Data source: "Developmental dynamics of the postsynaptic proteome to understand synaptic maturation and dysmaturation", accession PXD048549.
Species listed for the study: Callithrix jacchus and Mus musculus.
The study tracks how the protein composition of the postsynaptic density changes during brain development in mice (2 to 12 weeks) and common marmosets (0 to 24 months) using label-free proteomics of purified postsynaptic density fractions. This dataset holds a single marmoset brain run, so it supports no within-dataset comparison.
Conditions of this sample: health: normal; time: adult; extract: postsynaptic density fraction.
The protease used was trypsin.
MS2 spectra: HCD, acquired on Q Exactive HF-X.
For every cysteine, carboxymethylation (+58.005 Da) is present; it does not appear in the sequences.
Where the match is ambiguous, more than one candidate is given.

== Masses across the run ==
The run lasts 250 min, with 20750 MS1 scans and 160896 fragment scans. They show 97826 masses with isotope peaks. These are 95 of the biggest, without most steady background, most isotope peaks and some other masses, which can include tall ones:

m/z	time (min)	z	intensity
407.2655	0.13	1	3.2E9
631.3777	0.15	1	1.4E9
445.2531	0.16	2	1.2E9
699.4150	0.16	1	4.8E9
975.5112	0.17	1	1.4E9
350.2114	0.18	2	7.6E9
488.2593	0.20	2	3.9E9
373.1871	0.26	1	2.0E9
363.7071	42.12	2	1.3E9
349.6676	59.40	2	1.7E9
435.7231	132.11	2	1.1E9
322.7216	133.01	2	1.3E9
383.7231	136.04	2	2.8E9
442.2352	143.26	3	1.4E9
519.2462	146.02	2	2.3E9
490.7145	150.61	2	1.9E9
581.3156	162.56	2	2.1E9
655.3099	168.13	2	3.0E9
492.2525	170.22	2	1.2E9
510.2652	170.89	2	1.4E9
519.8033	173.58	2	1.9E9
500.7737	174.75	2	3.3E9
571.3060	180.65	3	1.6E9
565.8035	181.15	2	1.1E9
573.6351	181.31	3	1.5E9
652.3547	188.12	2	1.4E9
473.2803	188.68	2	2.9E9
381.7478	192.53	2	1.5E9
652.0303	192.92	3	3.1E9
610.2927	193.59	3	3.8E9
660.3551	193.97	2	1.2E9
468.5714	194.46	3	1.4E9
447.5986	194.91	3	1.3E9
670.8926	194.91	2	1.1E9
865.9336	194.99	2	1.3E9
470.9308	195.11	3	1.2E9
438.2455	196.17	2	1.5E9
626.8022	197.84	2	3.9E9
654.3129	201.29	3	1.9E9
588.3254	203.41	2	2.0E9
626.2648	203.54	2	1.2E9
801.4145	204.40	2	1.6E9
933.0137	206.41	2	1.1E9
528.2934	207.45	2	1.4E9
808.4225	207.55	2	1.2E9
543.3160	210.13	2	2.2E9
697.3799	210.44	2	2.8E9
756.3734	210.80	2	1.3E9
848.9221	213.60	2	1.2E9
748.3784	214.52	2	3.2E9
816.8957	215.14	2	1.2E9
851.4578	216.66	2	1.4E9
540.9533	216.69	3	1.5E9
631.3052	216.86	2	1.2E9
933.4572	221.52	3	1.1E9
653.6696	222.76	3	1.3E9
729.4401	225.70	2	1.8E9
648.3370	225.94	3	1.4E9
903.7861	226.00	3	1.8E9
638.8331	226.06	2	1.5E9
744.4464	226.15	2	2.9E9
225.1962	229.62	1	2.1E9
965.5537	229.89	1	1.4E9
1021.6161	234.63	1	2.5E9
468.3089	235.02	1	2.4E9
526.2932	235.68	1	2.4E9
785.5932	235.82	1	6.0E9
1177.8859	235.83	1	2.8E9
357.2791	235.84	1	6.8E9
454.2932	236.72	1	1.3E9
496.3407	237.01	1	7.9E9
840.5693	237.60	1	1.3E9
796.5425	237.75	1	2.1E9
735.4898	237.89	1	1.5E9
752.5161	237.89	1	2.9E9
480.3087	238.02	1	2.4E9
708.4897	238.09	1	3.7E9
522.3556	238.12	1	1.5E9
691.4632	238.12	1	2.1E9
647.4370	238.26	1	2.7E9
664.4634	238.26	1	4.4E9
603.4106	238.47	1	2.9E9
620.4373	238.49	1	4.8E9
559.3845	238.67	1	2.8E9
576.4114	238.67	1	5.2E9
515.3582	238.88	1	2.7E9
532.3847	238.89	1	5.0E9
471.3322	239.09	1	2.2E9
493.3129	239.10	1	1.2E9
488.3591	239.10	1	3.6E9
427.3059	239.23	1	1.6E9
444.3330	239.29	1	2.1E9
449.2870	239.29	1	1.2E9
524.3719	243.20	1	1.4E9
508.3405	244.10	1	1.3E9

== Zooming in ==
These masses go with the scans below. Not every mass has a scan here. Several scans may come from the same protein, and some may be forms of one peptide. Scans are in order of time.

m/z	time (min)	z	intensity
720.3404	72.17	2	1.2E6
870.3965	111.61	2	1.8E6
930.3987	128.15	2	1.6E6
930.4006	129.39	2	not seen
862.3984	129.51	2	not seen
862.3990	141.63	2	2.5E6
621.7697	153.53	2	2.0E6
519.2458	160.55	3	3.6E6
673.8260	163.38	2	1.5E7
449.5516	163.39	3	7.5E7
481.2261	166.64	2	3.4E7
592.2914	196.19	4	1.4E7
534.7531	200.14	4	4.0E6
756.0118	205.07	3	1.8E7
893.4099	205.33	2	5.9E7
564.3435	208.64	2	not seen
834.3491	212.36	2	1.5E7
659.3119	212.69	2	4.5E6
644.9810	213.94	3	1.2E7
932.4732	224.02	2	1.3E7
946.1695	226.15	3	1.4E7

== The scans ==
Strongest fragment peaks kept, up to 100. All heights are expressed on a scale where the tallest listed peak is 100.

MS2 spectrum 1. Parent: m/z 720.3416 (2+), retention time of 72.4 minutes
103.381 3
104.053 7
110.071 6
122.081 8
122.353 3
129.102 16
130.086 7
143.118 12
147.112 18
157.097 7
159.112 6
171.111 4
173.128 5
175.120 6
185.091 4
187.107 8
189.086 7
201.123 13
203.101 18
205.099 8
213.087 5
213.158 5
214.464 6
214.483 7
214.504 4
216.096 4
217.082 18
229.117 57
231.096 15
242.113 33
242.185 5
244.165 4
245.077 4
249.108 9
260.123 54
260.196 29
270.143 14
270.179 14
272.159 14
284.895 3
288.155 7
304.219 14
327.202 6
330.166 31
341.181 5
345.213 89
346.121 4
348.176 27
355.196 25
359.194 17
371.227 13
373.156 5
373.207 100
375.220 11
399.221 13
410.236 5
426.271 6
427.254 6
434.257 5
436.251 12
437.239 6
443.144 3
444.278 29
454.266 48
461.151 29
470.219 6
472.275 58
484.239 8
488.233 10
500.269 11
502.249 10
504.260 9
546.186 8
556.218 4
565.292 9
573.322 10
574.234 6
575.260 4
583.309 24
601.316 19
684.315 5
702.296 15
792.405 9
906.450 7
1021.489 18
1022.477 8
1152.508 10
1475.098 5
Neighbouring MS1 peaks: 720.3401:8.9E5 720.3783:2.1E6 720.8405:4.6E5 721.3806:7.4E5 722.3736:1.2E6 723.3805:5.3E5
Peak assignments:
147.112 y1 +K
260.196 y2 +L
434.257 y4 +SS
792.405 y7 +TQE
906.450 y8 +N
1021.489 y9 +D
1152.508 y10 +M
187.107 b2 +VS
288.155 b3 +T
129.102 y1-H2O
130.086 y1-NH3
242.185 y2-H2O
270.143 b3-H2O
159.112 a2
104.053 Imm-M
Hits:
1. VSTMDNTQESSLK (90%)
Protein: a variant or close relative of Erythrocyte membrane protein band 4.1 like 1 (EPB41L1, F7GAZ8)

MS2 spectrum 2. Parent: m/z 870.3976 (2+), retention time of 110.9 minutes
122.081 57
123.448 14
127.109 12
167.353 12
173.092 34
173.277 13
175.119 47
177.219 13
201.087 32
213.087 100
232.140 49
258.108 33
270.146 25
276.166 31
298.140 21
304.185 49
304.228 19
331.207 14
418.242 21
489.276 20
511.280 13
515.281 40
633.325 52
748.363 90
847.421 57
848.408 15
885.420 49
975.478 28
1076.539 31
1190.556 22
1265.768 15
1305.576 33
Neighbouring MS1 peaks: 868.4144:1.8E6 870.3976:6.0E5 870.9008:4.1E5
Peak assignments:
175.119 y1 +R
232.140 y2 +G
331.207 y3 +V
418.242 y4 +S
489.276 y5 +A
633.325 y7 +GS
748.363 y8 +D
847.421 y9 +V
975.478 y10 +Q
1076.539 y11 +T
1190.556 y12 +N
270.146 b3-H2O
Hits:
1. VSTM(+15.99)DNTQVDGSASVGR (99%)
Protein: Erythrocyte membrane protein band 4.1 like 1 (EPB41L1, F7GAZ8)

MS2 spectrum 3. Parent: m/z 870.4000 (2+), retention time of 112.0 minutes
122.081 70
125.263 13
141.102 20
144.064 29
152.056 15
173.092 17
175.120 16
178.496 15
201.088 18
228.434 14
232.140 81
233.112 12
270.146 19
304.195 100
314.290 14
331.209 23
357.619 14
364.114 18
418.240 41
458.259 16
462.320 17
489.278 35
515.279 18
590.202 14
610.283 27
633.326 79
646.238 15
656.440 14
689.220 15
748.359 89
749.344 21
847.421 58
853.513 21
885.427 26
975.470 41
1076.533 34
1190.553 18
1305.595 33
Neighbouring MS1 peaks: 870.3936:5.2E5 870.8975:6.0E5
The same precursor as scan 2. Recurring here: scan 2's y4, y5, y7, y8, y9, y10, y11 and y12.
Peak assignments:
175.120 y1 +R
232.140 y2 +G
331.209 y3 +V
418.240 y4 +S
489.278 y5 +A
633.326 y7 +GS
748.359 y8 +D
847.421 y9 +V
975.470 y10 +Q
1076.533 y11 +T
1190.553 y12 +N
1305.595 y13 +D
270.146 b3-H2O
646.238 b6-H2O
364.114 internal TM(+15.99)D
Hits:
1. VSTM(+15.99)DNTQVDGSASVGR (99%)
Protein: Erythrocyte membrane protein band 4.1 like 1 (EPB41L1, F7GAZ8)

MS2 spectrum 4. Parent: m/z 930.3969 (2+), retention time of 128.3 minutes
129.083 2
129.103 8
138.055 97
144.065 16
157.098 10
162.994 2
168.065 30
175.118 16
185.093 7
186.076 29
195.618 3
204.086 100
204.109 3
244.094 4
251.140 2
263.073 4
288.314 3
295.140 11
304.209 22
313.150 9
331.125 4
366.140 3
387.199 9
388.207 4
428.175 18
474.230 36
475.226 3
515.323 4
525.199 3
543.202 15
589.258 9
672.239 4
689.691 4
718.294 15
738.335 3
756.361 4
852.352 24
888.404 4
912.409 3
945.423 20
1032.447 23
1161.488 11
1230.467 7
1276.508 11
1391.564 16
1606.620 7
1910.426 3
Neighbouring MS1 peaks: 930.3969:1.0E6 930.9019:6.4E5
Peak assignments:
175.118 y1 +R
387.199 y3 +PD
474.230 y4 +S
589.258 y5 +D
718.294 y6 +E
888.404 y8 +GI
945.423 y9 +G
1032.447 y10 +S
1161.488 y11 +E
1276.508 y12 +D
1391.564 y13 +D
1606.620 y15 +SQ
852.352 y16²⁺ +P
157.098 b2 +GV
129.103 a2
295.140 internal PSQ-H2O
313.150 internal PSQ
331.125 internal SQD
428.175 internal PSQD
543.202 internal PSQDD
Hits:
1. GVPSQDDESGGIEDSPDR (99%)
Protein: Erythrocyte membrane protein band 4.1 like 1 (EPB41L1, F7GAZ8)

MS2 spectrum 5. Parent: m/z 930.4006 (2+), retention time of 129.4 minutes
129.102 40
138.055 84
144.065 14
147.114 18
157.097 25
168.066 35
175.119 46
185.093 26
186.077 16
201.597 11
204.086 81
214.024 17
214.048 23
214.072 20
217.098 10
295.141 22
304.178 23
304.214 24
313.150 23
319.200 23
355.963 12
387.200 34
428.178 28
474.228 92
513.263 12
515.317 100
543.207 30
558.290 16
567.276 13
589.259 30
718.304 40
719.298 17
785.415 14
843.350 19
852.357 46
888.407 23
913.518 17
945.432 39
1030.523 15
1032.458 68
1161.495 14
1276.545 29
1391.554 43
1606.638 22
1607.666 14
Same precursor as scan 4. The peaks in common include scan 4's y6, y8, y9, y10, y11, y13, y15 and y16²⁺.
Peak assignments:
175.119 y1 +R
387.200 y3 +PD
474.228 y4 +S
589.259 y5 +D
718.304 y6 +E
888.407 y8 +GI
945.432 y9 +G
1032.458 y10 +S
1161.495 y11 +E
1276.545 y12 +D
1391.554 y13 +D
1606.638 y15 +SQ
852.357 y16²⁺ +P
157.097 b2 +GV
843.350 y16-H2O²⁺
129.102 a2
185.093 internal PS
295.141 internal PSQ-H2O
313.150 internal PSQ
428.178 internal PSQD
543.207 internal PSQDD
Hits:
1. GVPSQDDESGGIEDSPDR (99%)
Protein: Erythrocyte membrane protein band 4.1 like 1 (EPB41L1, F7GAZ8)

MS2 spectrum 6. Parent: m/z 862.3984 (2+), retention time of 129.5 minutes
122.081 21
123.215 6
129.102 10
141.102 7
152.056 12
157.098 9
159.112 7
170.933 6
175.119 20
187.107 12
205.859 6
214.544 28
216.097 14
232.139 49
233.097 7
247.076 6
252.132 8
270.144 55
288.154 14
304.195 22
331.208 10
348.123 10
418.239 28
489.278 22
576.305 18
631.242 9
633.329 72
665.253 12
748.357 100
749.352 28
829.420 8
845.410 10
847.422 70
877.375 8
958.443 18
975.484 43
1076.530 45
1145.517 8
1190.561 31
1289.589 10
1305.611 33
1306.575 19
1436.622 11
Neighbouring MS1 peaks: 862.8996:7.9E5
Against scan 2, the neutral mass is about 16.00 Da lighter. Shared peaks include scan 2's y4, y5, y7, y8, y9, y10, y11 and y12.
Peak assignments:
175.119 y1 +R
232.139 y2 +G
331.208 y3 +V
418.239 y4 +S
489.278 y5 +A
576.305 y6 +S
633.329 y7 +G
748.357 y8 +D
847.422 y9 +V
975.484 y10 +Q
1076.530 y11 +T
1190.561 y12 +N
1305.611 y13 +D
187.107 b2 +VS
288.154 b3 +T
877.375 b8
829.420 y9-H2O
270.144 b3-H2O
631.242 b6-NH3
159.112 a2
129.102 internal VG-CO
157.098 internal VG
216.097 internal NT
233.097 internal TM
247.076 internal MD
348.123 internal TMD
Hits:
1. VSTMDNTQVDGSASVGR (99%)
Protein: Erythrocyte membrane protein band 4.1 like 1 (EPB41L1, F7GAZ8)

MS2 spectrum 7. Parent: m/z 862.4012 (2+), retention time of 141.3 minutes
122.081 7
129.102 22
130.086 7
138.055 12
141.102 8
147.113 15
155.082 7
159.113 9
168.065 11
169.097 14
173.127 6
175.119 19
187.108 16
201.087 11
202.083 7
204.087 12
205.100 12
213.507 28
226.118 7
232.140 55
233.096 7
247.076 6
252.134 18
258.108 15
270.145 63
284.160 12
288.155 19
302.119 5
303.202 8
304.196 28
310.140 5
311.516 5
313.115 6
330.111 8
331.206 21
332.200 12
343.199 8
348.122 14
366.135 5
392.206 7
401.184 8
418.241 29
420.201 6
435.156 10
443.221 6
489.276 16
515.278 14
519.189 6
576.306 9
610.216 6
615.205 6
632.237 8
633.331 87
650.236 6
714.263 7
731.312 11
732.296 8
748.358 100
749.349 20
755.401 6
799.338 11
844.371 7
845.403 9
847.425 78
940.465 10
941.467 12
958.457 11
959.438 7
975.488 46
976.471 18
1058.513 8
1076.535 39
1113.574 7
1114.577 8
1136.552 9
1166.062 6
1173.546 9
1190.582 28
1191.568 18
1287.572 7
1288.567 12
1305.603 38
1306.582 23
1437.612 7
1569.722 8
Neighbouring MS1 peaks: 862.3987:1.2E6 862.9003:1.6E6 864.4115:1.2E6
The same precursor as scan 6, but 12 min later. Recurring here: scan 6's y6, y7, y8, y9, y10, y11, y12 and y13.
Peak assignments:
175.119 y1 +R
232.140 y2 +G
331.206 y3 +V
418.241 y4 +S
489.276 y5 +A
576.306 y6 +S
633.331 y7 +G
748.358 y8 +D
847.425 y9 +V
975.488 y10 +Q
1076.535 y11 +T
1190.582 y12 +N
1305.603 y13 +D
187.108 b2 +VS
288.155 b3 +T
958.457 y10-NH3
1058.513 y11-H2O
1173.546 y12-NH3
169.097 b2-H2O
270.145 b3-H2O
401.184 b4-H2O
159.113 a2
205.100 internal TM-CO
233.096 internal TM
247.076 internal MD
330.111 internal TMD-H2O
348.122 internal TMD
435.156 internal STMD
443.221 internal NTQV
Hits:
1. VSTMDNTQVDGSASVGR (99%)
Protein: Erythrocyte membrane protein band 4.1 like 1 (EPB41L1, F7GAZ8)

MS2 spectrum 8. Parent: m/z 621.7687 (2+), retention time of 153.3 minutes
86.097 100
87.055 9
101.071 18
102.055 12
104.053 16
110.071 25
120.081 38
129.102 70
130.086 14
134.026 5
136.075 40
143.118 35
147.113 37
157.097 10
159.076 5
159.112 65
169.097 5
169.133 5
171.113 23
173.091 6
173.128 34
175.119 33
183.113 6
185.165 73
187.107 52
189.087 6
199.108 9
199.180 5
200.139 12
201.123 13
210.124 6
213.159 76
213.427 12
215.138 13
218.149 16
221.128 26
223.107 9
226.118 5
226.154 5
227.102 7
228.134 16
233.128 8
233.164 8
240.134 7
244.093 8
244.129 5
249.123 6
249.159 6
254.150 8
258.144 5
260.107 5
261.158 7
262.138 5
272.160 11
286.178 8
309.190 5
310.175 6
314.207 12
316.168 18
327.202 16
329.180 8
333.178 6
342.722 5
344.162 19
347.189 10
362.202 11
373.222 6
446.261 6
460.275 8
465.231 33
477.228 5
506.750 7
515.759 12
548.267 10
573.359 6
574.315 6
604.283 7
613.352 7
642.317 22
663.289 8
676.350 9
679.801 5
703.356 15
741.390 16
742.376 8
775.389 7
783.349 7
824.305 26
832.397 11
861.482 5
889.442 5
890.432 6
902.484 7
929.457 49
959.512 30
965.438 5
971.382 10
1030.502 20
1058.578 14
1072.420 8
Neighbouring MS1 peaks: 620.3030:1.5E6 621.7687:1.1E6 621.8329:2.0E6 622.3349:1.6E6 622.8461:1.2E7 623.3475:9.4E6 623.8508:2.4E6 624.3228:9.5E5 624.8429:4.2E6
Peak assignments:
147.113 y1 +K
362.202 y3 +SQ
477.228 y4 +D
548.267 y5 +A
663.289 y6 +D
824.305 y7 +C
971.382 y8 +F
1072.420 y9 +T
171.113 b2 +GL
272.160 b3 +T
129.102 y1-H2O
130.086 y1-NH3
258.144 y2-NH3
254.150 b3-H2O
143.118 a2
86.097 Imm-L/I
101.071 Imm-Q
120.081 Imm-F
Hits:
1. GLTFCDADSQK (99%)
Protein: Erythrocyte membrane protein band 4.1 like 1 (EPB41L1, F7GAZ8)

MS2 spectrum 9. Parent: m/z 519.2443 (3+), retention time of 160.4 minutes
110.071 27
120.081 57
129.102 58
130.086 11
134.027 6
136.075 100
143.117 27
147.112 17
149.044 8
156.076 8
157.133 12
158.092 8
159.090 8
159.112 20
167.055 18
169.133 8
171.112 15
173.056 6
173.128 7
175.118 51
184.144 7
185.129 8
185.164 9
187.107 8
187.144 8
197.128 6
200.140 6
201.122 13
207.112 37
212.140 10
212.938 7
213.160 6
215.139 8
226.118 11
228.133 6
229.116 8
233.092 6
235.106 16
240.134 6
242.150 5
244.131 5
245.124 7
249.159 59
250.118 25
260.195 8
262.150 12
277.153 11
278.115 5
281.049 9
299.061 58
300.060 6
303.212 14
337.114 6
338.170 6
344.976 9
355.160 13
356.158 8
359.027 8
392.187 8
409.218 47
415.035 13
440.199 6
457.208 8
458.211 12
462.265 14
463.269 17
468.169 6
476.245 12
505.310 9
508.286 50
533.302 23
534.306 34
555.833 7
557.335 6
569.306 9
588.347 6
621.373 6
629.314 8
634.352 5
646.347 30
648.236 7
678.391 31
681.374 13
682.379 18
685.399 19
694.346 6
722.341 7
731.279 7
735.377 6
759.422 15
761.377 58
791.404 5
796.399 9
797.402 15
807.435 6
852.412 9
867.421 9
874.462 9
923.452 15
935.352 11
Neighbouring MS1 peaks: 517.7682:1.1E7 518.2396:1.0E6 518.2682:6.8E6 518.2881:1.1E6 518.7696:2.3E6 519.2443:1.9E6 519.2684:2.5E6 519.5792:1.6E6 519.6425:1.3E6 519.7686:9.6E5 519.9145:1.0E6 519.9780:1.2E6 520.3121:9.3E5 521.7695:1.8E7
Peak assignments:
175.118 y1 +R
262.150 y2 +S
409.218 y3 +F
508.286 y4 +V
621.373 y5 +L
678.391 y6 +G
807.435 y7 +E
244.131 b2 +DK
648.236 b6
935.352 b9 +TEG
158.092 y1-NH3
245.124 y2-NH3
392.187 y3-NH3
226.118 b2-H2O
731.279 b7-H2O
120.081 Imm-F
Hits:
1. DKSDSDTEGLVFSR (99%)
Protein: Erythrocyte membrane protein band 4.1 like 1 (EPB41L1, F7GAZ8)
Probably mixed in: YLDGLTAER (2+, m/z 519.27): b2 277.153, y4 476.245, y6 646.347, y7 761.377, y8 874.462

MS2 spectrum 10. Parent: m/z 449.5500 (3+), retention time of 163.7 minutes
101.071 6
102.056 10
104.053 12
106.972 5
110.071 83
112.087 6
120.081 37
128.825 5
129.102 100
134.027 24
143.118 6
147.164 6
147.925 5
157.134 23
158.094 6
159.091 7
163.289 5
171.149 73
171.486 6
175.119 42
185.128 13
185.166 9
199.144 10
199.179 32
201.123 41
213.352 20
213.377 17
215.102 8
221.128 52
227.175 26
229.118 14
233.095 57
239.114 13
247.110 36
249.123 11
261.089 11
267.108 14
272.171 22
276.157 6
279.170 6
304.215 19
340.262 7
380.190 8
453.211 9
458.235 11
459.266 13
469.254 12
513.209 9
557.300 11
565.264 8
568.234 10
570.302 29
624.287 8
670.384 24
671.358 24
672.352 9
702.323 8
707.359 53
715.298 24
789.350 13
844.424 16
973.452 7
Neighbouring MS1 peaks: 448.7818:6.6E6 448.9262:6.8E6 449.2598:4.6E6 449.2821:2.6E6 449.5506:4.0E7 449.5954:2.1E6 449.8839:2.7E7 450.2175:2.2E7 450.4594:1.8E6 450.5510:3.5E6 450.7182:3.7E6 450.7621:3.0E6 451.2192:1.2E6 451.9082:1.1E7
Peak assignments:
175.119 y1 +R
469.254 y3 +FF
570.302 y4 +T
707.359 y5 +H
844.424 y6 +H
973.452 y7 +E
624.287 y9²⁺ +CI
261.089 b2 +VC
158.094 y1-NH3
233.095 a2
380.190 internal IEH
102.056 Imm-E
110.071 Imm-H
112.087 Imm-R-NH3
120.081 Imm-F
Hits:
1. VCIEHHTFFR (99%)
Protein: Erythrocyte membrane protein band 4.1 like 1 (EPB41L1, F7GAZ8)

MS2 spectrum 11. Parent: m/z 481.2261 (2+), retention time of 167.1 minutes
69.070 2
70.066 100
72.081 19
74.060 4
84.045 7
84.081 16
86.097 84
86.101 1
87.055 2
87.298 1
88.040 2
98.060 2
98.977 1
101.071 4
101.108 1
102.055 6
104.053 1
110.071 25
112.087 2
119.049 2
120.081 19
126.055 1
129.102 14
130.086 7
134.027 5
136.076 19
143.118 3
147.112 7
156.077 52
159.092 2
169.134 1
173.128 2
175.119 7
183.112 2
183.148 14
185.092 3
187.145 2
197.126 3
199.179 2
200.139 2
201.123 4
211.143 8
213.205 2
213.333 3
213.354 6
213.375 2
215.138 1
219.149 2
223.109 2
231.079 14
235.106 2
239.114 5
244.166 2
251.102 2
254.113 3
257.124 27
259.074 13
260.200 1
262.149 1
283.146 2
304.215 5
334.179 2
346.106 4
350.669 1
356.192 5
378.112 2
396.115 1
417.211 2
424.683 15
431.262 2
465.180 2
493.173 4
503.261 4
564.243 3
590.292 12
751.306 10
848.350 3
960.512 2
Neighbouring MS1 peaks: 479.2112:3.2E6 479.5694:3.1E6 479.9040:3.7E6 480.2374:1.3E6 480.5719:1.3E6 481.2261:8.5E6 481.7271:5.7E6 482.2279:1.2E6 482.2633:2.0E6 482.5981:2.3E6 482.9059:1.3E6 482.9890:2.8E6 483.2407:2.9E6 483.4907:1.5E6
Peak assignments:
156.077 y1 +H
257.124 y2 +T
356.192 y3 +V
503.261 y4 +F
590.292 y5 +S
751.306 y6 +C
424.683 y7²⁺ +P
211.143 b2 +LP
239.114 y2-H2O
183.148 a2
173.128 internal VT-CO
183.112 internal VT-H2O
201.123 internal VT
231.079 internal PC-CO
235.106 internal SF
259.074 internal PC
346.106 internal PCS
493.173 internal PCSF
70.066 Imm-P
72.081 Imm-V
74.060 Imm-T
86.097 Imm-L/I
110.071 Imm-H
120.081 Imm-F
Hits:
1. LPCSFVTH (99%)
Protein: Erythrocyte membrane protein band 4.1 like 1 (EPB41L1, F7GAZ8) (or a close relative)

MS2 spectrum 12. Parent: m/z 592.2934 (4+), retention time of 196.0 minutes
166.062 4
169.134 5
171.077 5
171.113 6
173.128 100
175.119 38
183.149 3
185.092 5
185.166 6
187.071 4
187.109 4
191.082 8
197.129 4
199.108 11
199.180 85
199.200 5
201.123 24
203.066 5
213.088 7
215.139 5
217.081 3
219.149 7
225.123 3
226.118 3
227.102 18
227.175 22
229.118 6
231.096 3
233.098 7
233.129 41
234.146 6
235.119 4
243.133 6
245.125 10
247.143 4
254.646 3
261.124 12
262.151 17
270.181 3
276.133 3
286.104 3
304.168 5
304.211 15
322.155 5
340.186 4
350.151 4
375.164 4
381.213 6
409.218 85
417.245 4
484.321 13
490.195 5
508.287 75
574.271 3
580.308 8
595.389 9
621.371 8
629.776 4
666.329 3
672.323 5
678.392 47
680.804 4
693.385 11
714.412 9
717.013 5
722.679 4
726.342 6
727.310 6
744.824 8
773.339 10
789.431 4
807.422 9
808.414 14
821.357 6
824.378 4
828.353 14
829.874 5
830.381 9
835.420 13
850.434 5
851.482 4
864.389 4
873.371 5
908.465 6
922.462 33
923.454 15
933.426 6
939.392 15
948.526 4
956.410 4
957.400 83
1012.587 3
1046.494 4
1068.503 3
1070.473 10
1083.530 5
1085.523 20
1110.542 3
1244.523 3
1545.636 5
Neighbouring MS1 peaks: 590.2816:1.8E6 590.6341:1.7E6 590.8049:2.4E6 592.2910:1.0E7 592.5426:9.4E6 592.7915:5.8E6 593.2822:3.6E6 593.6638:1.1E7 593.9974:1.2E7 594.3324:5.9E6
Relative to scan 9, this peptide measures about 810.43 Da heavier. Recurring here: that scan's y1, y2, y3, y4, y5 and y6.
Peak assignments:
175.119 y1 +R
262.151 y2 +S
409.218 y3 +F
508.287 y4 +V
254.646 y4²⁺
621.371 y5 +L
678.392 y6 +G
1110.542 y10
1083.530 y19²⁺
722.679 y19³⁺
201.123 b2 +SL
672.323 b12²⁺
245.125 y2-NH3
789.431 y7-H2O
864.389 b16-H2O²⁺
173.128 a2
270.181 a3
340.186 internal LPE
726.342 internal PELDRD
Hits:
1. SLPELDRDKSDSDTEGLVFSR (98%)
Protein: Erythrocyte membrane protein band 4.1 like 1 (EPB41L1, F7GAZ8)

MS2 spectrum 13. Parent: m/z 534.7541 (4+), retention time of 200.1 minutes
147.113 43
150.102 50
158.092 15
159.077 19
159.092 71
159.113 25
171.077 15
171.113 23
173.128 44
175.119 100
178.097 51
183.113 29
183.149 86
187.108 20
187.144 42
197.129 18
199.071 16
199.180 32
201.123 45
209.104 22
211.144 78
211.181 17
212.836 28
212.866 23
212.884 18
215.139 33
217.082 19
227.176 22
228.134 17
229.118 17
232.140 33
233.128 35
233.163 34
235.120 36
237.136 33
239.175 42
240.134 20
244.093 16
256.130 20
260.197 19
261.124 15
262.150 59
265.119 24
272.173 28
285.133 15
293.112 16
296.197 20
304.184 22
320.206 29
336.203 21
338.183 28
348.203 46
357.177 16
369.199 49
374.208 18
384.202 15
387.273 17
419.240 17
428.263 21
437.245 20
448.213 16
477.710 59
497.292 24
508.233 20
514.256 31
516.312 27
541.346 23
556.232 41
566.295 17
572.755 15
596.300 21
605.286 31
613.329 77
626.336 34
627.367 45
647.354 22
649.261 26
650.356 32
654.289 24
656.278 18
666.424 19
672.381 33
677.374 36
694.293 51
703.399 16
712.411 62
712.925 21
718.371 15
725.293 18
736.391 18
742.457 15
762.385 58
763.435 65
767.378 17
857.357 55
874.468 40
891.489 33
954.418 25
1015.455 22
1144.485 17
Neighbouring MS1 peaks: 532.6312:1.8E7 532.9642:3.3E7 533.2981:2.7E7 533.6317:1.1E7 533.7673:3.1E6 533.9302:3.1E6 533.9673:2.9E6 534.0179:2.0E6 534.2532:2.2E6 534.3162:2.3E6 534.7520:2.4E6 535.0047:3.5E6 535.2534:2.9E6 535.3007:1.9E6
Peak assignments:
175.119 y1 +R
232.140 y2 +G
369.199 y3 +H
497.292 y4 +K
626.336 y5 +E
1015.455 y8 +CEV
508.233 y8²⁺
572.755 y9²⁺ +E
654.289 y10²⁺ +Y
201.123 b2 +VT
158.092 y1-NH3
183.113 b2-H2O
296.197 b3-H2O
173.128 a2
Hits:
1. VTLLDASEYECEVEKHGR (99%)
Protein: Erythrocyte membrane protein band 4.1 like 1 (EPB41L1, F7GAZ8)

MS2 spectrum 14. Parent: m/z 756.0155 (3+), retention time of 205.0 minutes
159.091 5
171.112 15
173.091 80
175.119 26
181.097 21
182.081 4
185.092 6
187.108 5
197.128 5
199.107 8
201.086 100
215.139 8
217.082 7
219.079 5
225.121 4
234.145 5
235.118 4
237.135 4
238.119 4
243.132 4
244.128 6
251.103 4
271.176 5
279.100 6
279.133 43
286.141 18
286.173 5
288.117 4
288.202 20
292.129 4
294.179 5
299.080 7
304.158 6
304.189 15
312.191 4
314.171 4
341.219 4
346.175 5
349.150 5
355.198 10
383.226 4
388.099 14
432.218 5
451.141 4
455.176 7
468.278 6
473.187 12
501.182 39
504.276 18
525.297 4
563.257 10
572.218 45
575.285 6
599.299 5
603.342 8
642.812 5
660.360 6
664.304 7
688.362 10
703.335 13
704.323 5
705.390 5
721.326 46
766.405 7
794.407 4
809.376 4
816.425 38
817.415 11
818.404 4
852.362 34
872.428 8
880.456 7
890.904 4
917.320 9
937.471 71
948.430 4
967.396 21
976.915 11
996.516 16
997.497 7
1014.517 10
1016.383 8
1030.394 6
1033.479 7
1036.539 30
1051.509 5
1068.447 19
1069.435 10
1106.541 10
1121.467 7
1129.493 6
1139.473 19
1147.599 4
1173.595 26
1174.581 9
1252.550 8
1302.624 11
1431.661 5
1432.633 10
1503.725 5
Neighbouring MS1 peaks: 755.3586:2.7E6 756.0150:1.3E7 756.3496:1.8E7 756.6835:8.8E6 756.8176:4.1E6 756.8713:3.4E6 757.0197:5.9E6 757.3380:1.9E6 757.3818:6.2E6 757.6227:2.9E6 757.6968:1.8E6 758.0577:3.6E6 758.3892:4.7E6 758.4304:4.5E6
Peak assignments:
175.119 y1 +R
288.202 y2 +L
504.276 y4 +SE
603.342 y5 +V
766.405 y6 +Y
880.456 y7 +N
937.471 y8 +G
1036.539 y9 +V
1173.595 y10 +H
1302.624 y11 +E
1431.661 y12 +E
809.376 y14²⁺ +DA
890.904 y15²⁺ +Y
948.430 y16²⁺ +D
976.915 y17²⁺ +G
1033.479 y18²⁺ +L
201.086 b2 +AE
314.171 b3 +L
271.176 y2-NH3
244.128 y4-NH3²⁺
432.218 y7-NH3²⁺
642.812 y11-H2O²⁺
173.091 a2
286.173 a3
286.141 internal LGD
451.141 internal GDYD
Hits:
1. AELGDYDAEEHVGNYVSELR (99%)
Protein: Erythrocyte membrane protein band 4.1 like 1 (EPB41L1, F7GAZ8)

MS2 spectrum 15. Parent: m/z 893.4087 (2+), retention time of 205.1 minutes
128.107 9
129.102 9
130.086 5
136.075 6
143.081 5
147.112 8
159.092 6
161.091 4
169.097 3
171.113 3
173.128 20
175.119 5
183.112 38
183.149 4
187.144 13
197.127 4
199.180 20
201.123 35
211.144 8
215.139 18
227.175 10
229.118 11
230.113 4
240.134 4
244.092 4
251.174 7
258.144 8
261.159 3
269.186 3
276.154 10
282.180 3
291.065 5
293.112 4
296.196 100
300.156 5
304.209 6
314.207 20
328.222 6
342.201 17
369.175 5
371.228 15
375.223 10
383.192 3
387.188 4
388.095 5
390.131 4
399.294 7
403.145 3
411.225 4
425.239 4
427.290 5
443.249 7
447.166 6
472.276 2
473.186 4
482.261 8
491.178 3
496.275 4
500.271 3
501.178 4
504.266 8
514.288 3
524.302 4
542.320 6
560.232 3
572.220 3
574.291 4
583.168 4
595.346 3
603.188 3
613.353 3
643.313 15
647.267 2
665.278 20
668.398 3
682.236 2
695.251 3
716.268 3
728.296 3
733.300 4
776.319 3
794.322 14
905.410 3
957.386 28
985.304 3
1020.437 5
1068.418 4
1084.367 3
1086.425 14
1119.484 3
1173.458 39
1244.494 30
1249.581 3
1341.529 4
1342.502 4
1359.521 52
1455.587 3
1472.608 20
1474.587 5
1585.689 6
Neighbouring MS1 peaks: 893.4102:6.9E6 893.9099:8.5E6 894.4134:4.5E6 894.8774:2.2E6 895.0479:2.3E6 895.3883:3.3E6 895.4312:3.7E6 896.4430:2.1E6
Against scan 13, the neutral mass is about 350.18 Da lighter. The peaks in common include scan 13's b2. Shifted by that mass: scan 13's y4 to 147.112 (y1 here), y5 to 276.154 (y2 here), y8 to 665.278 (y5 here).
Peak assignments:
147.112 y1 +K
276.154 y2 +E
375.223 y3 +V
504.266 y4 +E
665.278 y5 +C
794.322 y6 +E
957.386 y7 +Y
1086.425 y8 +E
1173.458 y9 +S
1244.494 y10 +A
1359.521 y11 +D
1472.608 y12 +L
1585.689 y13 +L
201.123 b2 +VT
314.207 b3 +L
427.290 b4 +L
542.320 b5 +D
613.353 b6 +A
129.102 y1-H2O
130.086 y1-NH3
258.144 y2-H2O
647.267 y5-H2O
1068.418 y8-H2O
1342.502 y11-NH3
1455.587 y12-NH3
728.296 y12-NH3²⁺
183.112 b2-H2O
296.196 b3-H2O
524.302 b5-H2O
595.346 b6-H2O
173.128 a2
399.294 a4
187.144 internal TL-CO
197.127 internal TL-H2O
199.180 internal LL-CO
215.139 internal TL
227.175 internal LL
229.118 internal LD
291.065 internal EC
293.112 internal EY
300.156 internal LDA
328.222 internal TLL
342.201 internal LLD
387.188 internal LDAS
390.131 internal CEV
403.145 internal DASE
443.249 internal TLLD
583.168 internal EYEC
136.075 Imm-Y
Hits:
1. VTLLDASEYECEVEK (99%)
Protein: Erythrocyte membrane protein band 4.1 like 1 (EPB41L1, F7GAZ8)

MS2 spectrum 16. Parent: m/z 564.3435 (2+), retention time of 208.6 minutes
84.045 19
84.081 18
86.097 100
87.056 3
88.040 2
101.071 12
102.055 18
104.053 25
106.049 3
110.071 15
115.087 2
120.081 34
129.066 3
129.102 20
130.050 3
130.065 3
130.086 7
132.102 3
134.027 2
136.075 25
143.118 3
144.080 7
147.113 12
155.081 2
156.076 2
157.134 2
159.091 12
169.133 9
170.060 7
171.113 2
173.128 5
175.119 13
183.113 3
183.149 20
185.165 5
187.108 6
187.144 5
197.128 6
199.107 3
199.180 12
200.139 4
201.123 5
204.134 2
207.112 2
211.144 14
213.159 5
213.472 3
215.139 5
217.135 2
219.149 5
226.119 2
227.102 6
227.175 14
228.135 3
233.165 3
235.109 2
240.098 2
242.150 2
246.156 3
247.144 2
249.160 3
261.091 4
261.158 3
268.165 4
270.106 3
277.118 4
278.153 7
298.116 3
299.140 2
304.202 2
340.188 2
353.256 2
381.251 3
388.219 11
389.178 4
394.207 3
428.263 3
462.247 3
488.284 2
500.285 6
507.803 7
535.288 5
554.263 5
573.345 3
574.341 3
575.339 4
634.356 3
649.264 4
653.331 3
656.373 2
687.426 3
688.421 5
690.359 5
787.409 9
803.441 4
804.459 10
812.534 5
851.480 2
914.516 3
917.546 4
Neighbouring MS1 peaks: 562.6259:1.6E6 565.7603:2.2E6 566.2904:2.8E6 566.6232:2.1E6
Peak assignments:
147.113 y1 +K
204.134 y2 +G
388.219 y4 +PS
535.288 y5 +F
634.356 y6 +V
804.459 y8 +GL
917.546 y9 +L
507.803 y10²⁺ +P
211.144 b2 +IP
381.251 b4 +LG
129.102 y1-H2O
130.086 y1-NH3
187.108 y2-NH3
183.149 a2
353.256 a4
268.165 internal PLG
84.081 Imm-K-NH3
86.097 Imm-L/I
120.081 Imm-F
Hits:
1. IPLGLVFPSGK (99%)
Protein: Erythrocyte membrane protein band 4.1 like 1 (EPB41L1, F7GAZ8)

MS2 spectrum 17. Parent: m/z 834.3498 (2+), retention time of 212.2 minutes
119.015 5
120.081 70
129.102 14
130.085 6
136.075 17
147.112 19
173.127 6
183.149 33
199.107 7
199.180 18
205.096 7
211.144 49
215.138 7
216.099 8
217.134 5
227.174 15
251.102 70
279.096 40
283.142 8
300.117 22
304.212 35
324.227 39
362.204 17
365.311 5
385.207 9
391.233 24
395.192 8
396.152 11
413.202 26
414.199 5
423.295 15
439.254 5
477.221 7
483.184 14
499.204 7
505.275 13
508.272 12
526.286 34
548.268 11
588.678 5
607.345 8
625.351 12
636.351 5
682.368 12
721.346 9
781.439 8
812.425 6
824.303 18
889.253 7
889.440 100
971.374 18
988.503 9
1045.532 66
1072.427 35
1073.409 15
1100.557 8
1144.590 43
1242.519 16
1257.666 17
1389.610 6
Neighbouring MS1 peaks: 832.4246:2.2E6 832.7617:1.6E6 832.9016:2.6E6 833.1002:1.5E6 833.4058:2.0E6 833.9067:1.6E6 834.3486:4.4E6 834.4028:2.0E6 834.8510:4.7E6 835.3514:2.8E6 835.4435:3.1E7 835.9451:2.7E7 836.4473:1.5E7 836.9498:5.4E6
Compared with scan 8, the neutral mass is about 425.16 Da heavier. The peaks in common include scan 8's y1, y3, y5, y7, y8 and y9.
Peak assignments:
147.112 y1 +K
362.204 y3 +SQ
548.268 y5 +AD
824.303 y7 +CD
971.374 y8 +F
1072.427 y9 +T
1242.519 y11 +GL
1389.610 y12 +F
279.096 b2 +DY
483.184 b4 +FG
129.102 y1-H2O
130.085 y1-NH3
251.102 a2
120.081 Imm-F
136.075 Imm-Y
Hits:
1. DYFGLTFCDADSQK (99%)
Protein: Erythrocyte membrane protein band 4.1 like 1 (EPB41L1, F7GAZ8)

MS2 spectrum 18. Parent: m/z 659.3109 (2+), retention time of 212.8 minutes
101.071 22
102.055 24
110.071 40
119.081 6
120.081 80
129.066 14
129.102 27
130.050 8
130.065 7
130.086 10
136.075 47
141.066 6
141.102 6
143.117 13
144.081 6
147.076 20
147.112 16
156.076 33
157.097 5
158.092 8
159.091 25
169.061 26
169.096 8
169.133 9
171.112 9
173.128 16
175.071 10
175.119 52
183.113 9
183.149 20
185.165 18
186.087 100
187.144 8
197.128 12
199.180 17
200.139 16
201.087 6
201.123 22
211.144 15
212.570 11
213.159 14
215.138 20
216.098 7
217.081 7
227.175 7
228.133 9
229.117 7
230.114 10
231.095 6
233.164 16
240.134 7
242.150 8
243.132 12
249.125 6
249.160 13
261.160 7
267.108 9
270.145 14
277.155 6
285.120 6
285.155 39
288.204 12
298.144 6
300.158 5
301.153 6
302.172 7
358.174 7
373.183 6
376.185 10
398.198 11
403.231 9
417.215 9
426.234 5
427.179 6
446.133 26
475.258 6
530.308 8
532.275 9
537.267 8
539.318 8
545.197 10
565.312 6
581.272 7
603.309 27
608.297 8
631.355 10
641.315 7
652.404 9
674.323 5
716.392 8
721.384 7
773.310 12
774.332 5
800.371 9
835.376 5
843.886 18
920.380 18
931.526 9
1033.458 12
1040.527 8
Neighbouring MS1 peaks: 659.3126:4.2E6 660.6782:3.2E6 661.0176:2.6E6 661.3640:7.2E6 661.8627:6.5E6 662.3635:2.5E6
Peak assignments:
156.076 y1 +H
285.120 y2 +E
446.133 y3 +C
545.197 y4 +V
773.310 y6 +DL
920.380 y7 +F
1033.458 y8 +L
186.087 b2 +GQ
285.155 b3 +V
267.108 y2-H2O
169.061 b2-NH3
158.092 a2
376.185 internal LFD
101.071 Imm-Q
102.055 Imm-E
110.071 Imm-H
120.081 Imm-F
Hits:
1. GQVLFDLVCEH (99%)
Protein: Erythrocyte membrane protein band 4.1 like 1 (EPB41L1, F7GAZ8)

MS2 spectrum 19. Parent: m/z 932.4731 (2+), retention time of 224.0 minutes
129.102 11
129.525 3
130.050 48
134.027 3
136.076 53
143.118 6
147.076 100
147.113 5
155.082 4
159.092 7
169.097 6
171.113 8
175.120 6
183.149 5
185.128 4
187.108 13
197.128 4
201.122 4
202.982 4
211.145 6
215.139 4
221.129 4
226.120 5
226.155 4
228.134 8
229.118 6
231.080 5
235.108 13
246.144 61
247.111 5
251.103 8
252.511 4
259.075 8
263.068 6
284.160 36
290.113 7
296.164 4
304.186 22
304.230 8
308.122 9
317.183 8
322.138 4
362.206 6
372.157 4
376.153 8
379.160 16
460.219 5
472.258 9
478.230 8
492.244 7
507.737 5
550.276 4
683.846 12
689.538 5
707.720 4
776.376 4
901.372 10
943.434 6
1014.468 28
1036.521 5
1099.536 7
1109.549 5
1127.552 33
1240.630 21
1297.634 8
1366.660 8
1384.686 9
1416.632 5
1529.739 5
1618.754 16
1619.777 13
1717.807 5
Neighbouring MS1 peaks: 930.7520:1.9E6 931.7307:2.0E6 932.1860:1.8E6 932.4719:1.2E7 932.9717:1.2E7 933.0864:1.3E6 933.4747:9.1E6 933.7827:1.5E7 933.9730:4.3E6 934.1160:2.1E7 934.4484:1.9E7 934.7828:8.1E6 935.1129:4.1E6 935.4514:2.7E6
Peak assignments:
147.076 y1 +Q
246.144 y2 +V
317.183 y3 +A
211.145 b2 +LP
372.157 b3 +C
943.434 b8
1014.468 b9 +A
507.737 b9²⁺
1127.552 b10 +L
1240.630 b11 +L
1384.686 b13 +GS
130.050 y1-NH3
228.134 y2-H2O
229.118 y2-NH3
1109.549 b10-H2O
683.846 b13-H2O²⁺
1529.739 b14-H2O
183.149 a2
143.118 internal LG-CO
171.113 internal LG
185.128 internal AL
201.122 internal VT
231.080 internal PC-CO
235.108 internal SF
251.103 internal SY
259.075 internal PC
290.113 internal GSY-H2O
308.122 internal GSY
322.138 internal SYA
379.160 internal GSYA
136.076 Imm-Y
Hits:
1. LPCSFVTHALLGSYAVQ (99%)
Protein: Erythrocyte membrane protein band 4.1 like 1 (EPB41L1, F7GAZ8)

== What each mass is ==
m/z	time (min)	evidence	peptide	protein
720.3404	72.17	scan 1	VSTMDNTQESSLK	a variant or close relative of EPB41L1
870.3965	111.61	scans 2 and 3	VSTM(+15.99)DNTQVDGSASVGR	EPB41L1
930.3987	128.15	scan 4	GVPSQDDESGGIEDSPDR	EPB41L1
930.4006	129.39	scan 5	GVPSQDDESGGIEDSPDR	EPB41L1
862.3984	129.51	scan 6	VSTMDNTQVDGSASVGR	EPB41L1
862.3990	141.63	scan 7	VSTMDNTQVDGSASVGR	EPB41L1
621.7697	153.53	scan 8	GLTFCDADSQK	EPB41L1
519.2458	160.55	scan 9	DKSDSDTEGLVFSR	EPB41L1
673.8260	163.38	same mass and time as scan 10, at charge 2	VCIEHHTFFR	EPB41L1
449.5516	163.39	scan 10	VCIEHHTFFR	EPB41L1
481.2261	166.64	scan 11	LPCSFVTH	EPB41L1 (or a close relative)
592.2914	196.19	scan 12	SLPELDRDKSDSDTEGLVFSR	EPB41L1
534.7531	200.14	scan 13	VTLLDASEYECEVEKHGR	EPB41L1
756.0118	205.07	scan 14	AELGDYDAEEHVGNYVSELR	EPB41L1
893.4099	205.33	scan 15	VTLLDASEYECEVEK	EPB41L1
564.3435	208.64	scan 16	IPLGLVFPSGK	EPB41L1
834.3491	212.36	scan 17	DYFGLTFCDADSQK	EPB41L1
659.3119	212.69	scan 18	GQVLFDLVCEH	EPB41L1
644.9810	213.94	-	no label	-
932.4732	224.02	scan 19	LPCSFVTHALLGSYAVQ	EPB41L1
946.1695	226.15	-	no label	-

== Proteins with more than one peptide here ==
- Scans 1, 2, 3, 4, 5, 6, 7, 8, 9, 10, 11, 12, 13, 14, 15, 16, 17, 18 and 19: 15 peptides of Erythrocyte membrane protein band 4.1 like 1 (EPB41L1, F7GAZ8) or of its close relatives.